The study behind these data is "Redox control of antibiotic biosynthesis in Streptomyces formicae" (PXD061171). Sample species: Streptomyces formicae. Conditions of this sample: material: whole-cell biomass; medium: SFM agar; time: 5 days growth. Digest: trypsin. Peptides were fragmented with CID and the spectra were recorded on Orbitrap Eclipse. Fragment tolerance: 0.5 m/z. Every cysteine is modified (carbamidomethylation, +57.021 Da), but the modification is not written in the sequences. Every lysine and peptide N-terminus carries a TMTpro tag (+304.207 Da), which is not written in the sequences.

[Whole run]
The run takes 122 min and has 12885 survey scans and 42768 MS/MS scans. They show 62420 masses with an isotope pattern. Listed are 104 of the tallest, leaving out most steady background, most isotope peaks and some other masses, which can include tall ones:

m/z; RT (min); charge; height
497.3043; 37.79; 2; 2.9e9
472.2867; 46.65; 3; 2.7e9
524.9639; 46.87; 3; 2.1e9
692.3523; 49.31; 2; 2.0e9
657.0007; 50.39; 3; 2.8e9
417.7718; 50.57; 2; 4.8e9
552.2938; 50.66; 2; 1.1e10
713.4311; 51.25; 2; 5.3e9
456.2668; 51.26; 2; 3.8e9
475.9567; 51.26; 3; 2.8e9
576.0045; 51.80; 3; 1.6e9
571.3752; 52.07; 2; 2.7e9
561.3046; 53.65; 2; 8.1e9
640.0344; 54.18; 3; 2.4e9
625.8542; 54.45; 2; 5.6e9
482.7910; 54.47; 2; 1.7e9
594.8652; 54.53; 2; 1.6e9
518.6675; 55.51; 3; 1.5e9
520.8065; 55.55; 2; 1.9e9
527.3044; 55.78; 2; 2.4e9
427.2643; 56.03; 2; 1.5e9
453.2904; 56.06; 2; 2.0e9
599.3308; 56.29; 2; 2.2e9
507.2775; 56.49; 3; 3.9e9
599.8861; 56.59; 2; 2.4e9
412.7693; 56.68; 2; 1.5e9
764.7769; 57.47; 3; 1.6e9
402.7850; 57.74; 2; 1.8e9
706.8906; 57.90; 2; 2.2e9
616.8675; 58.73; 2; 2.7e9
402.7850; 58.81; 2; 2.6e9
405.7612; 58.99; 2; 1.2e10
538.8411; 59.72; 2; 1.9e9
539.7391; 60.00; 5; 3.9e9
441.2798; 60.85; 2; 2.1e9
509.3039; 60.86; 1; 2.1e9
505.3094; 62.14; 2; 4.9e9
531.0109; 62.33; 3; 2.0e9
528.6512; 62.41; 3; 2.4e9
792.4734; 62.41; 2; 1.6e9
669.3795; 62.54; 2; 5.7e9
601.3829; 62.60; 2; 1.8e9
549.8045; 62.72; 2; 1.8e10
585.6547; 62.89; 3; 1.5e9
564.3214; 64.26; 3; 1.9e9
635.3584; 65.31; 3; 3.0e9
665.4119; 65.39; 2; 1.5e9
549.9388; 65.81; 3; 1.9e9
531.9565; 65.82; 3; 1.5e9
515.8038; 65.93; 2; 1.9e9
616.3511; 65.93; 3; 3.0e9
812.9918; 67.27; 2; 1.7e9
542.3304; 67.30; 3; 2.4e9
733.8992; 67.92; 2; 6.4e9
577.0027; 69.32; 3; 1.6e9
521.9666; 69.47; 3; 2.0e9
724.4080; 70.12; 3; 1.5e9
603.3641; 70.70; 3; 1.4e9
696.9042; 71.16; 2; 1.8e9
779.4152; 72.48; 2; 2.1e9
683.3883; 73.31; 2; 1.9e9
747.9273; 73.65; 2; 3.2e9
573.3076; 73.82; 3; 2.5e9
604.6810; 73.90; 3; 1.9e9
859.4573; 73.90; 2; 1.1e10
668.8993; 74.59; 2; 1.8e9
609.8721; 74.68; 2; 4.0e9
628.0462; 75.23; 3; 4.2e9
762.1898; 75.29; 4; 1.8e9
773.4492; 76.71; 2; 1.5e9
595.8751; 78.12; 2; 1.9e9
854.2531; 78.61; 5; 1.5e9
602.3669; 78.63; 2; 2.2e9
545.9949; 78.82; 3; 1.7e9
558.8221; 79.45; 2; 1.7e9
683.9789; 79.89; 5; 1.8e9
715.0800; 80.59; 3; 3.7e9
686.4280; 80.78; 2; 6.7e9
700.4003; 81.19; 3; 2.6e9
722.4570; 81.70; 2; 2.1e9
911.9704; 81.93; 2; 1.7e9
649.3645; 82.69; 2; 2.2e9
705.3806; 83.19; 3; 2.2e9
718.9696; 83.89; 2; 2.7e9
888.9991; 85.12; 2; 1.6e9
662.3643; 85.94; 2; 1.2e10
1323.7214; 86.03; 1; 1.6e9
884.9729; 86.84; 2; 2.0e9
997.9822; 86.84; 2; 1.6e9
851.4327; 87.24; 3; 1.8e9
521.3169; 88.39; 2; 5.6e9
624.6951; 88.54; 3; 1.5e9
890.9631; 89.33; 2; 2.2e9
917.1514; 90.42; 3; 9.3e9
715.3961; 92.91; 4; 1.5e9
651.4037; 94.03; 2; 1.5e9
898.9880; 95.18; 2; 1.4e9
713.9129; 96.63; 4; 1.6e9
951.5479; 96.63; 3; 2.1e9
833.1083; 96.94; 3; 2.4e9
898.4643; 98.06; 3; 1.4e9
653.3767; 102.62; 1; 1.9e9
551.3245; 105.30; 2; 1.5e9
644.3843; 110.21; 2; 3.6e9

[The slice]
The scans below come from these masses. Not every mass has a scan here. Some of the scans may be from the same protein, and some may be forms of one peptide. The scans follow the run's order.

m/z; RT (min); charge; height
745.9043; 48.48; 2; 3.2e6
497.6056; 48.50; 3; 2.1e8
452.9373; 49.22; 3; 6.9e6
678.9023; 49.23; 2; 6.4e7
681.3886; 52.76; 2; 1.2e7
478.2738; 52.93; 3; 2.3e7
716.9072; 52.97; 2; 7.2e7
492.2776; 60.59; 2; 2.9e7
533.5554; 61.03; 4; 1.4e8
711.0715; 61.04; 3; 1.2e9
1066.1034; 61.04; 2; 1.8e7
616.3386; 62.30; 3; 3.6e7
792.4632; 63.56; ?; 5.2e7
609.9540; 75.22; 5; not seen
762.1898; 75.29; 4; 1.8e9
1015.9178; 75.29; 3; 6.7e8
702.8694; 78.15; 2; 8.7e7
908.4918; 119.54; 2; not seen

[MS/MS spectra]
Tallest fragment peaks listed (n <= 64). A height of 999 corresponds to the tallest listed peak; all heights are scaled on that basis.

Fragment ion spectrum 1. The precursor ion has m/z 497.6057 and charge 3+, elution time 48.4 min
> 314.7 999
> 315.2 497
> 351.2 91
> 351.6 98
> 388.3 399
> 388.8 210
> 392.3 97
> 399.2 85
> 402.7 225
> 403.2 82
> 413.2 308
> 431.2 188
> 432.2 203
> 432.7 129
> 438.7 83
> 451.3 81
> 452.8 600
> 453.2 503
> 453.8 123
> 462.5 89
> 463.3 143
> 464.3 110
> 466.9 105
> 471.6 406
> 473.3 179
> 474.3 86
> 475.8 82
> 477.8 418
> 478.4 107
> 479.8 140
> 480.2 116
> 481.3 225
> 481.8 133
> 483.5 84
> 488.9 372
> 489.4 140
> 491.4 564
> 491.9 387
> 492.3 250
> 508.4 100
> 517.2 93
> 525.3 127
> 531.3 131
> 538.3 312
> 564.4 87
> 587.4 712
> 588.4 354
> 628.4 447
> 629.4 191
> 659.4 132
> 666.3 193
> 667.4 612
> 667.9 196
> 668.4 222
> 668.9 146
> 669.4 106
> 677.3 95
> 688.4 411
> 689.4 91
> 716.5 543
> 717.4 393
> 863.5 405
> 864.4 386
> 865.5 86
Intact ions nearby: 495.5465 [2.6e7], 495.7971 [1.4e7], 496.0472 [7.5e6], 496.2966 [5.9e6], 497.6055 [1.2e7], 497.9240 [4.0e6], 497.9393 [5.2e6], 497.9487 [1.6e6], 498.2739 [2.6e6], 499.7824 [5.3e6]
Annotated peaks: y(3) +QQR = 431.2 | y(5) +GV = 587.4 | y(6) +E = 716.5 | y(7) +F = 863.5 | y(7)^2+ = 432.2 | b(1) +S = 392.3 | b(2) +V = 491.4 | b(3) +H = 628.4 | b(3)^2+ = 314.7 | b(4)^2+ +F = 388.3 | b(5)^2+ +E = 452.8 | b(6)^2+ +G = 481.3 | y(3)-H2O = 413.2 | b(2)-H2O = 473.3 | prec-H2O^3+ = 491.9 | y(5) isotope = 588.4 | b(3) isotope = 629.4
Call: SVHFEGVQQR (near certain)
From: Cholesterol esterase (KY5_5546, A0A291QGF0)

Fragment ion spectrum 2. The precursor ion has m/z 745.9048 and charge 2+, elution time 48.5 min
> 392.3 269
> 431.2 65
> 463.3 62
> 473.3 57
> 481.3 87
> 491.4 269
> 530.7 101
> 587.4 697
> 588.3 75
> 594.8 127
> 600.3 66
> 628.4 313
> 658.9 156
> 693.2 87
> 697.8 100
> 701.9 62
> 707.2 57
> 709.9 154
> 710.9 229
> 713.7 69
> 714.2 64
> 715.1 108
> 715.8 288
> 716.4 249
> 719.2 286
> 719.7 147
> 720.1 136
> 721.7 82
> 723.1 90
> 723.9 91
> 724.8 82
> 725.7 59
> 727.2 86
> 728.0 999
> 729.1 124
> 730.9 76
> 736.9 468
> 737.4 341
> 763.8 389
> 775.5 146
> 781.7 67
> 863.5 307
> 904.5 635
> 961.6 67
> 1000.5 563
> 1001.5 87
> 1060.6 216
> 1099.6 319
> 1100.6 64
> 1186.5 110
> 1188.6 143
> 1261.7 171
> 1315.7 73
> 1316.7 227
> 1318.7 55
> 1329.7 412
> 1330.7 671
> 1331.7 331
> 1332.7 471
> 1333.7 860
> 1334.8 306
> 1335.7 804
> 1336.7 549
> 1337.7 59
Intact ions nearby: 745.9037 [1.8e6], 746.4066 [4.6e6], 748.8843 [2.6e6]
The same neutral mass as scan 1, in a different charge state and at about the same time. The peaks in common include that scan's b(1), b(2), b(3), b(6)^2+, y(3), y(5), y(6) and y(7).
Annotated peaks: y(3) +QQR = 431.2 | y(5) +GV = 587.4 | y(6) +E = 716.4 | y(7) +F = 863.5 | y(8) +H = 1000.5 | y(9) +V = 1099.6 | b(1) +S = 392.3 | b(2) +V = 491.4 | b(3) +H = 628.4 | b(4) +F = 775.5 | b(5) +E = 904.5 | b(6) +G = 961.6 | b(6)^2+ = 481.3 | b(7) +V = 1060.6 | b(8) +Q = 1188.6 | b(9) +Q = 1316.7 | b(9)^2+ = 658.9 | b(2)-H2O = 473.3 | a(2) = 463.3 | a(3) = 600.3 | prec-H2O^2+ = 736.9 | y(5) isotope = 588.3 | y(8) isotope = 1001.5 | y(9) isotope = 1100.6
Call: SVHFEGVQQR (near certain)
From: Cholesterol esterase (KY5_5546, A0A291QGF0)

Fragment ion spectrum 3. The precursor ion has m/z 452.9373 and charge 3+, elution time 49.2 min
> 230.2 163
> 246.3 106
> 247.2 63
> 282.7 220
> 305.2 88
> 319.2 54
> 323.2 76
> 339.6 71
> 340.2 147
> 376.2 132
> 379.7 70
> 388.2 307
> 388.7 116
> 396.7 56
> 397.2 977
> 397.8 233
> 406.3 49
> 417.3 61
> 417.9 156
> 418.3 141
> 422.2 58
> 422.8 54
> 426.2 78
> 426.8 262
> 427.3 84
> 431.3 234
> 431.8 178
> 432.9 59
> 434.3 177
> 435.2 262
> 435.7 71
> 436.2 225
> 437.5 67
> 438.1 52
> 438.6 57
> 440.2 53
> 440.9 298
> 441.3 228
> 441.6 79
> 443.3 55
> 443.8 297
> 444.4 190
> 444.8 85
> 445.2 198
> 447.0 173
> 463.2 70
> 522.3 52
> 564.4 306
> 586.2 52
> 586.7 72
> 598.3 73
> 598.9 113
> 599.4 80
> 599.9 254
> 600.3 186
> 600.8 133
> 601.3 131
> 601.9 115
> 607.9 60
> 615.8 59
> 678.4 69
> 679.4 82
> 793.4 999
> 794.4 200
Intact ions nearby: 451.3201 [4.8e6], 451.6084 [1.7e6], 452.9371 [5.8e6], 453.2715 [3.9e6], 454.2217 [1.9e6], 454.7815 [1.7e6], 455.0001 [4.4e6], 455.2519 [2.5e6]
Annotated peaks: y(2) +LK = 564.4 | y(3) +D = 679.4 | b(1) +A = 376.2 | b(2) +S = 463.2 | b(4) +TN = 678.4 | y(1)-NH3 = 434.3 | y(2)^2+ or b(3)^2+ = 282.7 | b(5)-H2O^2+ or y(4)-H2O^2+ = 388.2 | y(4)^2+ or b(5)^2+ = 397.2 | b(5) or y(4) = 793.4
Call: ASTNDLK (very likely)
From: Elongation factor P (efp, A0A291Q3W2)

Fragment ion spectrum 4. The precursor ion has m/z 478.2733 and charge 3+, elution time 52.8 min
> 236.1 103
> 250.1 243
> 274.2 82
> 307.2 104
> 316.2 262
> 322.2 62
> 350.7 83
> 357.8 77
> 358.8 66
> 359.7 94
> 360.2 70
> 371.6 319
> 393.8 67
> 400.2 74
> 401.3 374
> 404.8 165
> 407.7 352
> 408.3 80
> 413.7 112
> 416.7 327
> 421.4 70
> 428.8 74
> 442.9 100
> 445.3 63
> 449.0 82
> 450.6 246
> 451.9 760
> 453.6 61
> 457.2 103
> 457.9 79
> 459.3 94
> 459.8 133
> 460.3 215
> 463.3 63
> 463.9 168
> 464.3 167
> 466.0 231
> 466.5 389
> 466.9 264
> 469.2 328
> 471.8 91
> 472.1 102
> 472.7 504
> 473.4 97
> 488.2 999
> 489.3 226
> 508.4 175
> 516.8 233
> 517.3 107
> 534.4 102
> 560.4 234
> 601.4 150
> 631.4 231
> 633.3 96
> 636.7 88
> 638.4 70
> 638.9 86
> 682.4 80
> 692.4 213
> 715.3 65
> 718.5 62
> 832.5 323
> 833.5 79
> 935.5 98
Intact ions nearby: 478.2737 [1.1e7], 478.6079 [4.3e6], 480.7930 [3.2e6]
Annotated peaks: y(3) +PER = 401.3 | y(4) +S = 488.2 | y(5) +I = 601.4 | y(6) +N = 715.3 | b(3) +AIA = 560.4 | b(4) +A = 631.4 | b(5) +S = 718.5 | b(5)^2+ = 359.7 | b(6) +N = 832.5 | b(6)^2+ = 416.7 | b(8)^2+ +IS = 516.8 | b(5)-H2O^2+ = 350.7 | b(6)-H2O^2+ = 407.7 | b(6) isotope = 833.5
Call: AIAASNISPER (near certain)
From: L-fuco-beta-pyranose dehydrogenase (KY5_3860c, A0A291QBD4)

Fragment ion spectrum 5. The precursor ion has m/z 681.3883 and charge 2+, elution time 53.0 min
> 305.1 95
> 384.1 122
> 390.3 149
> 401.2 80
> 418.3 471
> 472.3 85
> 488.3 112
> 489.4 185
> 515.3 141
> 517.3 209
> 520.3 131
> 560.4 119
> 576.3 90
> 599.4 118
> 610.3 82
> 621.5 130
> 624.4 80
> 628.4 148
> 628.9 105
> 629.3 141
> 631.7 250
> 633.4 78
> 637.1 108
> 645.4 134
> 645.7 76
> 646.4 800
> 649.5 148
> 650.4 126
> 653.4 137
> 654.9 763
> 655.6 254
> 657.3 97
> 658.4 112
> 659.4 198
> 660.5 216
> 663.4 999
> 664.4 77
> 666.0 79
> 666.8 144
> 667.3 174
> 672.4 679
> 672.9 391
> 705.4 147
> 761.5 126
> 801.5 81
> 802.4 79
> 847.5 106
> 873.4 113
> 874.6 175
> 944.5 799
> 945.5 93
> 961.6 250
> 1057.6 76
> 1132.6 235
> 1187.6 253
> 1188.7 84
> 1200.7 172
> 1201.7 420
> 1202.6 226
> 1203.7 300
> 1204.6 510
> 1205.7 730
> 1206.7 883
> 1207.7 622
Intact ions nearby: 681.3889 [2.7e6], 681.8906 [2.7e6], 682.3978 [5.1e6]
Against scan 4, this peptide measures about 71.04 Da lighter. Shared peaks include that scan's y(3) and y(4). Shifted by that mass: that scan's b(3) to 489.4 (b(2) here), b(4) to 560.4 (b(3) here), b(6) to 761.5 (b(5) here).
Annotated peaks: y(3) +PER = 401.2 | y(4) +S = 488.3 | y(8) = 873.4 | y(9) +A = 944.5 | b(1) +I = 418.3 | b(2) +A = 489.4 | b(3) +A = 560.4 | b(5) +SN = 761.5 | b(6) +I = 874.6 | b(7) +S = 961.6 | b(9) +PE = 1187.6 | a(1) = 390.3 | prec-H2O^2+ = 672.4 | y(9) isotope = 945.5 | b(9) isotope = 1188.7
Call: IAASNISPER (near certain)
From: L-fuco-beta-pyranose dehydrogenase (KY5_3860c, A0A291QBD4)

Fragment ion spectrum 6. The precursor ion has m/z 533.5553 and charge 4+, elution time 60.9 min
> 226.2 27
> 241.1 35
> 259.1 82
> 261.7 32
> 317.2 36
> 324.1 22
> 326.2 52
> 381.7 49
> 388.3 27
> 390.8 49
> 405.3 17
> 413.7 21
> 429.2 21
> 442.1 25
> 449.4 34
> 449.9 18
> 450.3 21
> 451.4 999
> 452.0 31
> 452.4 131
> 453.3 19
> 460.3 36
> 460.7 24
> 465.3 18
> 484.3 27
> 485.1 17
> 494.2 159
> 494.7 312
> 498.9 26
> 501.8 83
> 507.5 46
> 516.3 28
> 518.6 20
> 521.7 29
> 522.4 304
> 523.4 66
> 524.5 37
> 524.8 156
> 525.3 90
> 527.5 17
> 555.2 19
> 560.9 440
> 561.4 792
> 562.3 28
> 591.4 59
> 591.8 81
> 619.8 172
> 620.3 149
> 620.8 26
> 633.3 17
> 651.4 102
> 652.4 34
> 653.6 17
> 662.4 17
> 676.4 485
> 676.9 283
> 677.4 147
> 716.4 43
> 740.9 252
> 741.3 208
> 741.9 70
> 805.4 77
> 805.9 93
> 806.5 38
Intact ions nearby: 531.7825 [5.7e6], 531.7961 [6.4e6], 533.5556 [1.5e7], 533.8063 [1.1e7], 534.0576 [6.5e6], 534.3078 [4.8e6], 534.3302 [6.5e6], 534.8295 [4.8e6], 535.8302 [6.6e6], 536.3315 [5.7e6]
Annotated peaks: y(1) +K = 451.4 | y(2) +A = 522.4 | y(3) +E = 651.4 | y(7)^2+ = 525.3 | y(11)^2+ = 716.4 | b(2) +SG = 449.4 | b(9)^2+ = 591.4 | b(10)^2+ +G = 619.8 | b(11)^2+ +I = 676.4 | b(12)^2+ +E = 740.9 | y(2) isotope = 523.4 | y(3) isotope = 652.4
Call: SGNHPVSVVGIEEAK (near certain)
From: Cholesterol esterase (KY5_5546, A0A291QGF0)

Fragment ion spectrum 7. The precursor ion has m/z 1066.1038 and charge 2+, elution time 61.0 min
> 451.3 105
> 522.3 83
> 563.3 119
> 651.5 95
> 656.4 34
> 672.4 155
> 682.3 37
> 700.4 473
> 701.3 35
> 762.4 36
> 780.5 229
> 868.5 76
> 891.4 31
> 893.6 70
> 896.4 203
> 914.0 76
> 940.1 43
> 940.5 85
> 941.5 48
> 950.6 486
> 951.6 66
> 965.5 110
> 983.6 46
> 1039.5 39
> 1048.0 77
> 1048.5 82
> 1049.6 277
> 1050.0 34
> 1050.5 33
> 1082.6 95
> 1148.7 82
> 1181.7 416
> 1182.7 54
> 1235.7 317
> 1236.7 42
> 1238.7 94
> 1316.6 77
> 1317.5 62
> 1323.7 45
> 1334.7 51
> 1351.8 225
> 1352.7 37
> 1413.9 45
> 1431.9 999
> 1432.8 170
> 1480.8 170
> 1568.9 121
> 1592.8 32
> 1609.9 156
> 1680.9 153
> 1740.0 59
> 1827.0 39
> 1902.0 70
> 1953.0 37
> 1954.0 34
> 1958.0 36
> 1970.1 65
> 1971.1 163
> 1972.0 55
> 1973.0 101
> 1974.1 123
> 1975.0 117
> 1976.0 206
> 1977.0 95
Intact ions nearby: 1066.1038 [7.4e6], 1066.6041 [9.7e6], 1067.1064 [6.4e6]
Same neutral mass as scan 6, in a different charge state and at about the same time. Recurring here: that scan's y(1), y(2) and y(3).
Annotated peaks: y(1) +K = 451.3 | y(2) +A = 522.3 | y(3) +E = 651.5 | y(4) +E = 780.5 | y(5) +I = 893.6 | y(6) +G = 950.6 | y(7) +V = 1049.6 | y(8) +V = 1148.7 | y(9) +S = 1235.7 | y(11) +PV = 1431.9 | y(12) +H = 1568.9 | y(14) +GN = 1740.0 | b(3) +SGN = 563.3 | b(4) +H = 700.4 | b(6) +PV = 896.4 | b(7) +S = 983.6 | b(8) +V = 1082.6 | b(9) +V = 1181.7 | b(10) +G = 1238.7 | b(11) +I = 1351.8 | b(12) +E = 1480.8 | b(13) +E = 1609.9 | b(14) +A = 1680.9 | y(4)-H2O = 762.4 | y(11)-H2O = 1413.9 | b(4)-H2O = 682.3 | b(7)-H2O = 965.5 | b(13)-NH3 = 1592.8 | a(4) = 672.4 | a(6) = 868.5 | a(11) = 1323.7 | b(4) isotope = 701.3 | y(6) isotope = 951.6 | b(9) isotope = 1182.7 | y(9) isotope = 1236.7 | b(11) isotope = 1352.7 | y(11) isotope = 1432.8
Call: SGNHPVSVVGIEEAK (near certain)
From: Cholesterol esterase (KY5_5546, A0A291QGF0)

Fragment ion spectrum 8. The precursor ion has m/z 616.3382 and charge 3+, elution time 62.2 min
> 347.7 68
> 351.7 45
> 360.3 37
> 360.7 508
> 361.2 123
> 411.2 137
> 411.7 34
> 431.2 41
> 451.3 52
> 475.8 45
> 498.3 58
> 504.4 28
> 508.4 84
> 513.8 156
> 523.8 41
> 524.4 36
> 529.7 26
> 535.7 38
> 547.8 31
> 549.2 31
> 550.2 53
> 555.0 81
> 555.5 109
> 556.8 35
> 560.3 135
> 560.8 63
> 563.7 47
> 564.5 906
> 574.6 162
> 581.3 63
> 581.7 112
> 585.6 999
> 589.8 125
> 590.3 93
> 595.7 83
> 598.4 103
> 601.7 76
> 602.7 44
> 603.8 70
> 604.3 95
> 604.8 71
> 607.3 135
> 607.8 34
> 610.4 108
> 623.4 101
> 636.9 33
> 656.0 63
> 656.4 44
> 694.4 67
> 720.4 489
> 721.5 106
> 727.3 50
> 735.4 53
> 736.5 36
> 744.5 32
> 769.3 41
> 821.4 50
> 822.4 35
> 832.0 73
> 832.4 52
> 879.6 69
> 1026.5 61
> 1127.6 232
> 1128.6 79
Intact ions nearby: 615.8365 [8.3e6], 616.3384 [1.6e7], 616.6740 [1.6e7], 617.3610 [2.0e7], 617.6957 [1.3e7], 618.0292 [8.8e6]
Annotated peaks: y(1) +K = 451.3 | y(2) +G = 508.4 | y(3) +D = 623.4 | y(4) +P = 720.4 | y(4)^2+ = 360.7 | y(5) +T = 821.4 | y(5)^2+ = 411.2 | y(8)^2+ +SGF = 556.8 | b(4) = 735.4 | b(6) +SG = 879.6 | b(7) +F = 1026.5 | b(8) +T = 1127.6 | b(8)^2+ = 564.5 | b(8)-H2O^2+ = 555.5 | prec-H2O^3+ = 610.4 | b(8) isotope = 1128.6
Call: TETVSGFTPDGK (near certain)
From: Secreted protein (KY5_2875c, A0A291Q8U2)

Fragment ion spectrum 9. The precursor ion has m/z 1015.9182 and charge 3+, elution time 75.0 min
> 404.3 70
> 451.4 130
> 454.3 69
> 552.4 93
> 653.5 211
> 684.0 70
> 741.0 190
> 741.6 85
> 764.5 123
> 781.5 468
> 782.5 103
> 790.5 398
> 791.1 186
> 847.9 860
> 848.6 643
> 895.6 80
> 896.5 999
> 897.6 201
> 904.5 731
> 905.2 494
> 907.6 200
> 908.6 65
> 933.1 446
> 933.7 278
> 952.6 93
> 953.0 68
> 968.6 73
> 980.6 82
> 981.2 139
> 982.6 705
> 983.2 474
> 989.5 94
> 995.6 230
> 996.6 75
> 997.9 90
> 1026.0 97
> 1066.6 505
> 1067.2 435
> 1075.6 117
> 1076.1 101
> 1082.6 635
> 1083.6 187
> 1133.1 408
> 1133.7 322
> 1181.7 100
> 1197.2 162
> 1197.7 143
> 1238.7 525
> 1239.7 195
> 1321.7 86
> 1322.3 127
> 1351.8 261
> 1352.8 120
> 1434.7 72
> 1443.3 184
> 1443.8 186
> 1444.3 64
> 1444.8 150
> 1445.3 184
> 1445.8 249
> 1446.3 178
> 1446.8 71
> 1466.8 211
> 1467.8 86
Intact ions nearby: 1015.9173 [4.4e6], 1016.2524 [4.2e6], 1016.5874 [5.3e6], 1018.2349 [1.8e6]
Annotated peaks: y(1) +K = 451.4 | y(2) +T = 552.4 | y(3) +T = 653.5 | y(4) +Q = 781.5 | y(5) +D = 896.5 | y(6) +V = 995.6 | y(7) +S = 1082.6 | y(8) +V = 1181.7 | y(9) +G = 1238.7 | y(10) +I = 1351.8 | y(11) +D = 1466.8 | y(19)^2+ = 1321.7 | b(1) +V = 404.3 | b(3) +AK = 907.6 | b(3)^2+ = 454.3 | b(7)^2+ = 684.0 | b(8)^2+ +N = 741.0 | b(9)^2+ +V = 790.5 | b(10)^2+ +D = 847.9 | b(11)^2+ +I = 904.5 | b(12)^2+ +G = 933.1 | b(13)^2+ +V = 982.6 | b(14)^2+ +S = 1026.0 | b(15)^2+ +V = 1075.6 | b(16)^2+ +D = 1133.1 | b(17)^2+ +Q = 1197.2 | y(4)-NH3 = 764.5 | b(11)-H2O^2+ = 895.6 | b(15)-H2O^2+ = 1066.6 | y(4) isotope = 782.5 | b(3) isotope = 908.6 | y(6) isotope = 996.6 | y(7) isotope = 1083.6 | y(9) isotope = 1239.7 | y(10) isotope = 1352.8 | y(11) isotope = 1467.8
Call: VAKPTFNNVDIGVSVDQTTK (near certain)
From: Cholesterol esterase (KY5_5546, A0A291QGF0)

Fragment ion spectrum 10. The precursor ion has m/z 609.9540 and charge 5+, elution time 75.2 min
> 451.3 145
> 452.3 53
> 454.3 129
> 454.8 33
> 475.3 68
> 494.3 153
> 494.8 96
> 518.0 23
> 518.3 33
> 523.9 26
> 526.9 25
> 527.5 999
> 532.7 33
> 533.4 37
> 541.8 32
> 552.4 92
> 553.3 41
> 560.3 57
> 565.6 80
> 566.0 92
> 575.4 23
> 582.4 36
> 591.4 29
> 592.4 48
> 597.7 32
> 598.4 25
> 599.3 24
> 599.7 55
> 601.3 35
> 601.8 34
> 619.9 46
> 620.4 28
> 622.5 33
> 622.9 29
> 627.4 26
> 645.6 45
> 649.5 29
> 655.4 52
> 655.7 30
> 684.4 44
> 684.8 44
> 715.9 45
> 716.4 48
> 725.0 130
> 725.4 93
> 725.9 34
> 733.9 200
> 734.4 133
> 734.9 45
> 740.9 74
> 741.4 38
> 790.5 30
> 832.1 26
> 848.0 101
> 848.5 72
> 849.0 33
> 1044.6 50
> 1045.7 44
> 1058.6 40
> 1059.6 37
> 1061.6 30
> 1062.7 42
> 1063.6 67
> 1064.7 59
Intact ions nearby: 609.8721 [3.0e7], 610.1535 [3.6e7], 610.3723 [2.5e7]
The same neutral mass as scan 9, at another charge and at about the same time. The peaks in common include that scan's b(3)^2+, b(10)^2+, y(1) and y(2).
Annotated peaks: y(1) +K = 451.3 | y(2) +T = 552.4 | y(11)^2+ = 733.9 | b(2) +VA = 475.3 | b(3)^2+ +K = 454.3 | b(10)^2+ = 848.0 | y(11)-H2O^2+ = 725.0 | y(1) isotope = 452.3 | y(2) isotope = 553.3
Call: VAKPTFNNVDIGVSVDQTTK (near certain)
From: Cholesterol esterase (KY5_5546, A0A291QGF0)

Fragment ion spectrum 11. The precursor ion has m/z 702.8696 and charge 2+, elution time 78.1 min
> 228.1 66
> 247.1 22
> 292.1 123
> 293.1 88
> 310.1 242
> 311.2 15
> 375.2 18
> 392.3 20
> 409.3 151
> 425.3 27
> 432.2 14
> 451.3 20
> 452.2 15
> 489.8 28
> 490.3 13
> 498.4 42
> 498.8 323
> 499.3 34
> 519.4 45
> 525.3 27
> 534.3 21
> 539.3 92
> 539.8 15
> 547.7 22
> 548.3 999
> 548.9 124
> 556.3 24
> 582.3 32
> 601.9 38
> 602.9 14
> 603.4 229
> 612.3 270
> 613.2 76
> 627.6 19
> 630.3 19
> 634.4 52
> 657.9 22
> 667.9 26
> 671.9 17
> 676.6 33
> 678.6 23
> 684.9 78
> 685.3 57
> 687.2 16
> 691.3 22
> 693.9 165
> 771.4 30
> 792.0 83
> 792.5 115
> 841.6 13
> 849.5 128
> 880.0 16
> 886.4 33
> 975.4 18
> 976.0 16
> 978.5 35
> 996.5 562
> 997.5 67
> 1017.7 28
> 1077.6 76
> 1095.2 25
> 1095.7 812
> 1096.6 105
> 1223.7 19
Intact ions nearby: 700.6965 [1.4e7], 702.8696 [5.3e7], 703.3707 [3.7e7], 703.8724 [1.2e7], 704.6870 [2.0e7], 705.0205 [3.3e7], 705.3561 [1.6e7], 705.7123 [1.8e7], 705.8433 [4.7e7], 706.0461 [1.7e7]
Annotated peaks: y(2) +QY = 310.1 | y(3) +V = 409.3 | y(4) +F = 556.3 | y(7) +GTG = 771.4 | y(8) +D = 886.4 | b(2) +TL = 519.4 | b(3) +D = 634.4 | b(4) +G = 691.3 | b(5) +T = 792.5 | b(6) +G = 849.5 | b(7) +F = 996.5 | b(8) +V = 1095.7 | b(9) +Q = 1223.7 | y(2)-H2O = 292.1 | y(3)-NH3 = 392.3 | y(4)-NH3 = 539.3 | b(7)-H2O = 978.5 | b(8)-H2O = 1077.6 | prec-H2O^2+ = 693.9 | b(7) isotope = 997.5 | b(8) isotope = 1096.6
Call: TLDGTGFVQY (near certain)
From: Cholesterol esterase (KY5_5546, A0A291QGF0)

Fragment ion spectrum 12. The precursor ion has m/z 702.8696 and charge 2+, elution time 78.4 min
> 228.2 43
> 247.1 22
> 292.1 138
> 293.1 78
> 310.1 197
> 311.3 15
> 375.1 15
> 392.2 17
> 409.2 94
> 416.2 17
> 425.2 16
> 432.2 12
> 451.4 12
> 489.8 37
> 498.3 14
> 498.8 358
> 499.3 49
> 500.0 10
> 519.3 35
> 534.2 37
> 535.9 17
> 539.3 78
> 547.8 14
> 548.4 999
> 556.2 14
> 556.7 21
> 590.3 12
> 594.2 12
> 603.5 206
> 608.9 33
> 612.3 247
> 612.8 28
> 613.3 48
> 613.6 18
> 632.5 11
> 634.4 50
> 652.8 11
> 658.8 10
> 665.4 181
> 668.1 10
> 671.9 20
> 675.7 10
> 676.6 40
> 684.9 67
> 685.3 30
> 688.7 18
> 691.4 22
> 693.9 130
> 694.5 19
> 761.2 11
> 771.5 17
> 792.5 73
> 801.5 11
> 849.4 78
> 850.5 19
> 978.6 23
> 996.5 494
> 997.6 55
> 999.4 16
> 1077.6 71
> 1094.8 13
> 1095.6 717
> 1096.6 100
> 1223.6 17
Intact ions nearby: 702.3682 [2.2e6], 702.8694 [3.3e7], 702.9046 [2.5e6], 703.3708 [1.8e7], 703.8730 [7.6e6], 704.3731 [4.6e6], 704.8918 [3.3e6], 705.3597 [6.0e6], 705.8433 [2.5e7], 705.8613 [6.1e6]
Same precursor as scan 11 and at about the same time. Shared peaks include scan 11's b(3), b(4), b(5), b(6), b(7), b(8), y(2) and y(3).
Annotated peaks: y(2) +QY = 310.1 | y(3) +V = 409.2 | b(2) +TL = 519.3 | b(3) +D = 634.4 | b(4) +G = 691.4 | b(5) +T = 792.5 | b(6) +G = 849.4 | b(7) +F = 996.5 | b(8) +V = 1095.6 | y(2)-H2O = 292.1 | y(4)-NH3 = 539.3 | b(7)-H2O = 978.6 | b(8)-H2O = 1077.6 | prec-H2O^2+ = 693.9 | b(6) isotope = 850.5 | b(7) isotope = 997.6 | b(8) isotope = 1096.6
Call: TLDGTGFVQY (near certain)
From: Cholesterol esterase (KY5_5546, A0A291QGF0)

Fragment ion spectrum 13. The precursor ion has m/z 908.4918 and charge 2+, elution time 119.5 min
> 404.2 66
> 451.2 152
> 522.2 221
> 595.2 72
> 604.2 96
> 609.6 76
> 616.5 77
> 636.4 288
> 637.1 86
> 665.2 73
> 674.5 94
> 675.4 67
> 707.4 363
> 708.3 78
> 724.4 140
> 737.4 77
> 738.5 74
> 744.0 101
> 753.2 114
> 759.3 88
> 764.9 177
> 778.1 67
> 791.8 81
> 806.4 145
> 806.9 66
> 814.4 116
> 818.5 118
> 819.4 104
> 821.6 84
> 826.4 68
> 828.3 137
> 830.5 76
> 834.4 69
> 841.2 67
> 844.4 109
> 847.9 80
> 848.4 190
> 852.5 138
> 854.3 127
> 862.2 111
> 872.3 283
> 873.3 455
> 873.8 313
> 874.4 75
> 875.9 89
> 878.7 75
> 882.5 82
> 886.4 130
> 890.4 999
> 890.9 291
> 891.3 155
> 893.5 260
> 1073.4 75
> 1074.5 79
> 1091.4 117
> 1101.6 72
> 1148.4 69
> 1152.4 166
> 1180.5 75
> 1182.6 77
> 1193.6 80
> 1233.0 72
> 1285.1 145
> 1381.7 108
Annotated peaks: no assignments
Call: no confident match

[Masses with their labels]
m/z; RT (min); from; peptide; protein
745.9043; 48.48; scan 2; SVHFEGVQQR; Cholesterol esterase (A0A291QGF0)
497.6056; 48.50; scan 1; SVHFEGVQQR; Cholesterol esterase (A0A291QGF0)
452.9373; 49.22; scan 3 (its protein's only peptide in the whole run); ASTNDLK; efp (rests on one peptide)
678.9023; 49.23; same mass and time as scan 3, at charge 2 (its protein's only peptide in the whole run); ASTNDLK; efp (rests on one peptide)
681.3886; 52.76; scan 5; IAASNISPER; L-fuco-beta-pyranose dehydrogenase (A0A291QBD4)
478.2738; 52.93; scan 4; AIAASNISPER; L-fuco-beta-pyranose dehydrogenase (A0A291QBD4)
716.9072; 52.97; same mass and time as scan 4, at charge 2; AIAASNISPER; L-fuco-beta-pyranose dehydrogenase (A0A291QBD4)
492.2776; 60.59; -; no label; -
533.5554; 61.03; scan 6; SGNHPVSVVGIEEAK; Cholesterol esterase (A0A291QGF0)
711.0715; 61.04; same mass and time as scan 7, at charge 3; SGNHPVSVVGIEEAK; Cholesterol esterase (A0A291QGF0)
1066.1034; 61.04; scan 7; SGNHPVSVVGIEEAK; Cholesterol esterase (A0A291QGF0)
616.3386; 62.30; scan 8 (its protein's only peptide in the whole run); TETVSGFTPDGK; Secreted protein (A0A291Q8U2) (rests on one peptide)
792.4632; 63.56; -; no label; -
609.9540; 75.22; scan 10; VAKPTFNNVDIGVSVDQTTK; Cholesterol esterase (A0A291QGF0)
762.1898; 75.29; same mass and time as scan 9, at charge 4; VAKPTFNNVDIGVSVDQTTK; Cholesterol esterase (A0A291QGF0)
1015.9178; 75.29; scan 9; VAKPTFNNVDIGVSVDQTTK; Cholesterol esterase (A0A291QGF0)
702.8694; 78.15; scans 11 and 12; TLDGTGFVQY; Cholesterol esterase (A0A291QGF0)
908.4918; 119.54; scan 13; no label; -

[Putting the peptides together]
- Scans 1, 2, 6, 7, 9, 10, 11 and 12: 4 peptides of Cholesterol esterase (KY5_5546, A0A291QGF0). These scans cover residues 54-63, 71-85, 131-150 and 171-180 of its 206 residues.
- Scans 4 and 5: 2 peptides of L-fuco-beta-pyranose dehydrogenase (KY5_3860c, A0A291QBD4). These scans cover residues 151-161 of its 314 residues.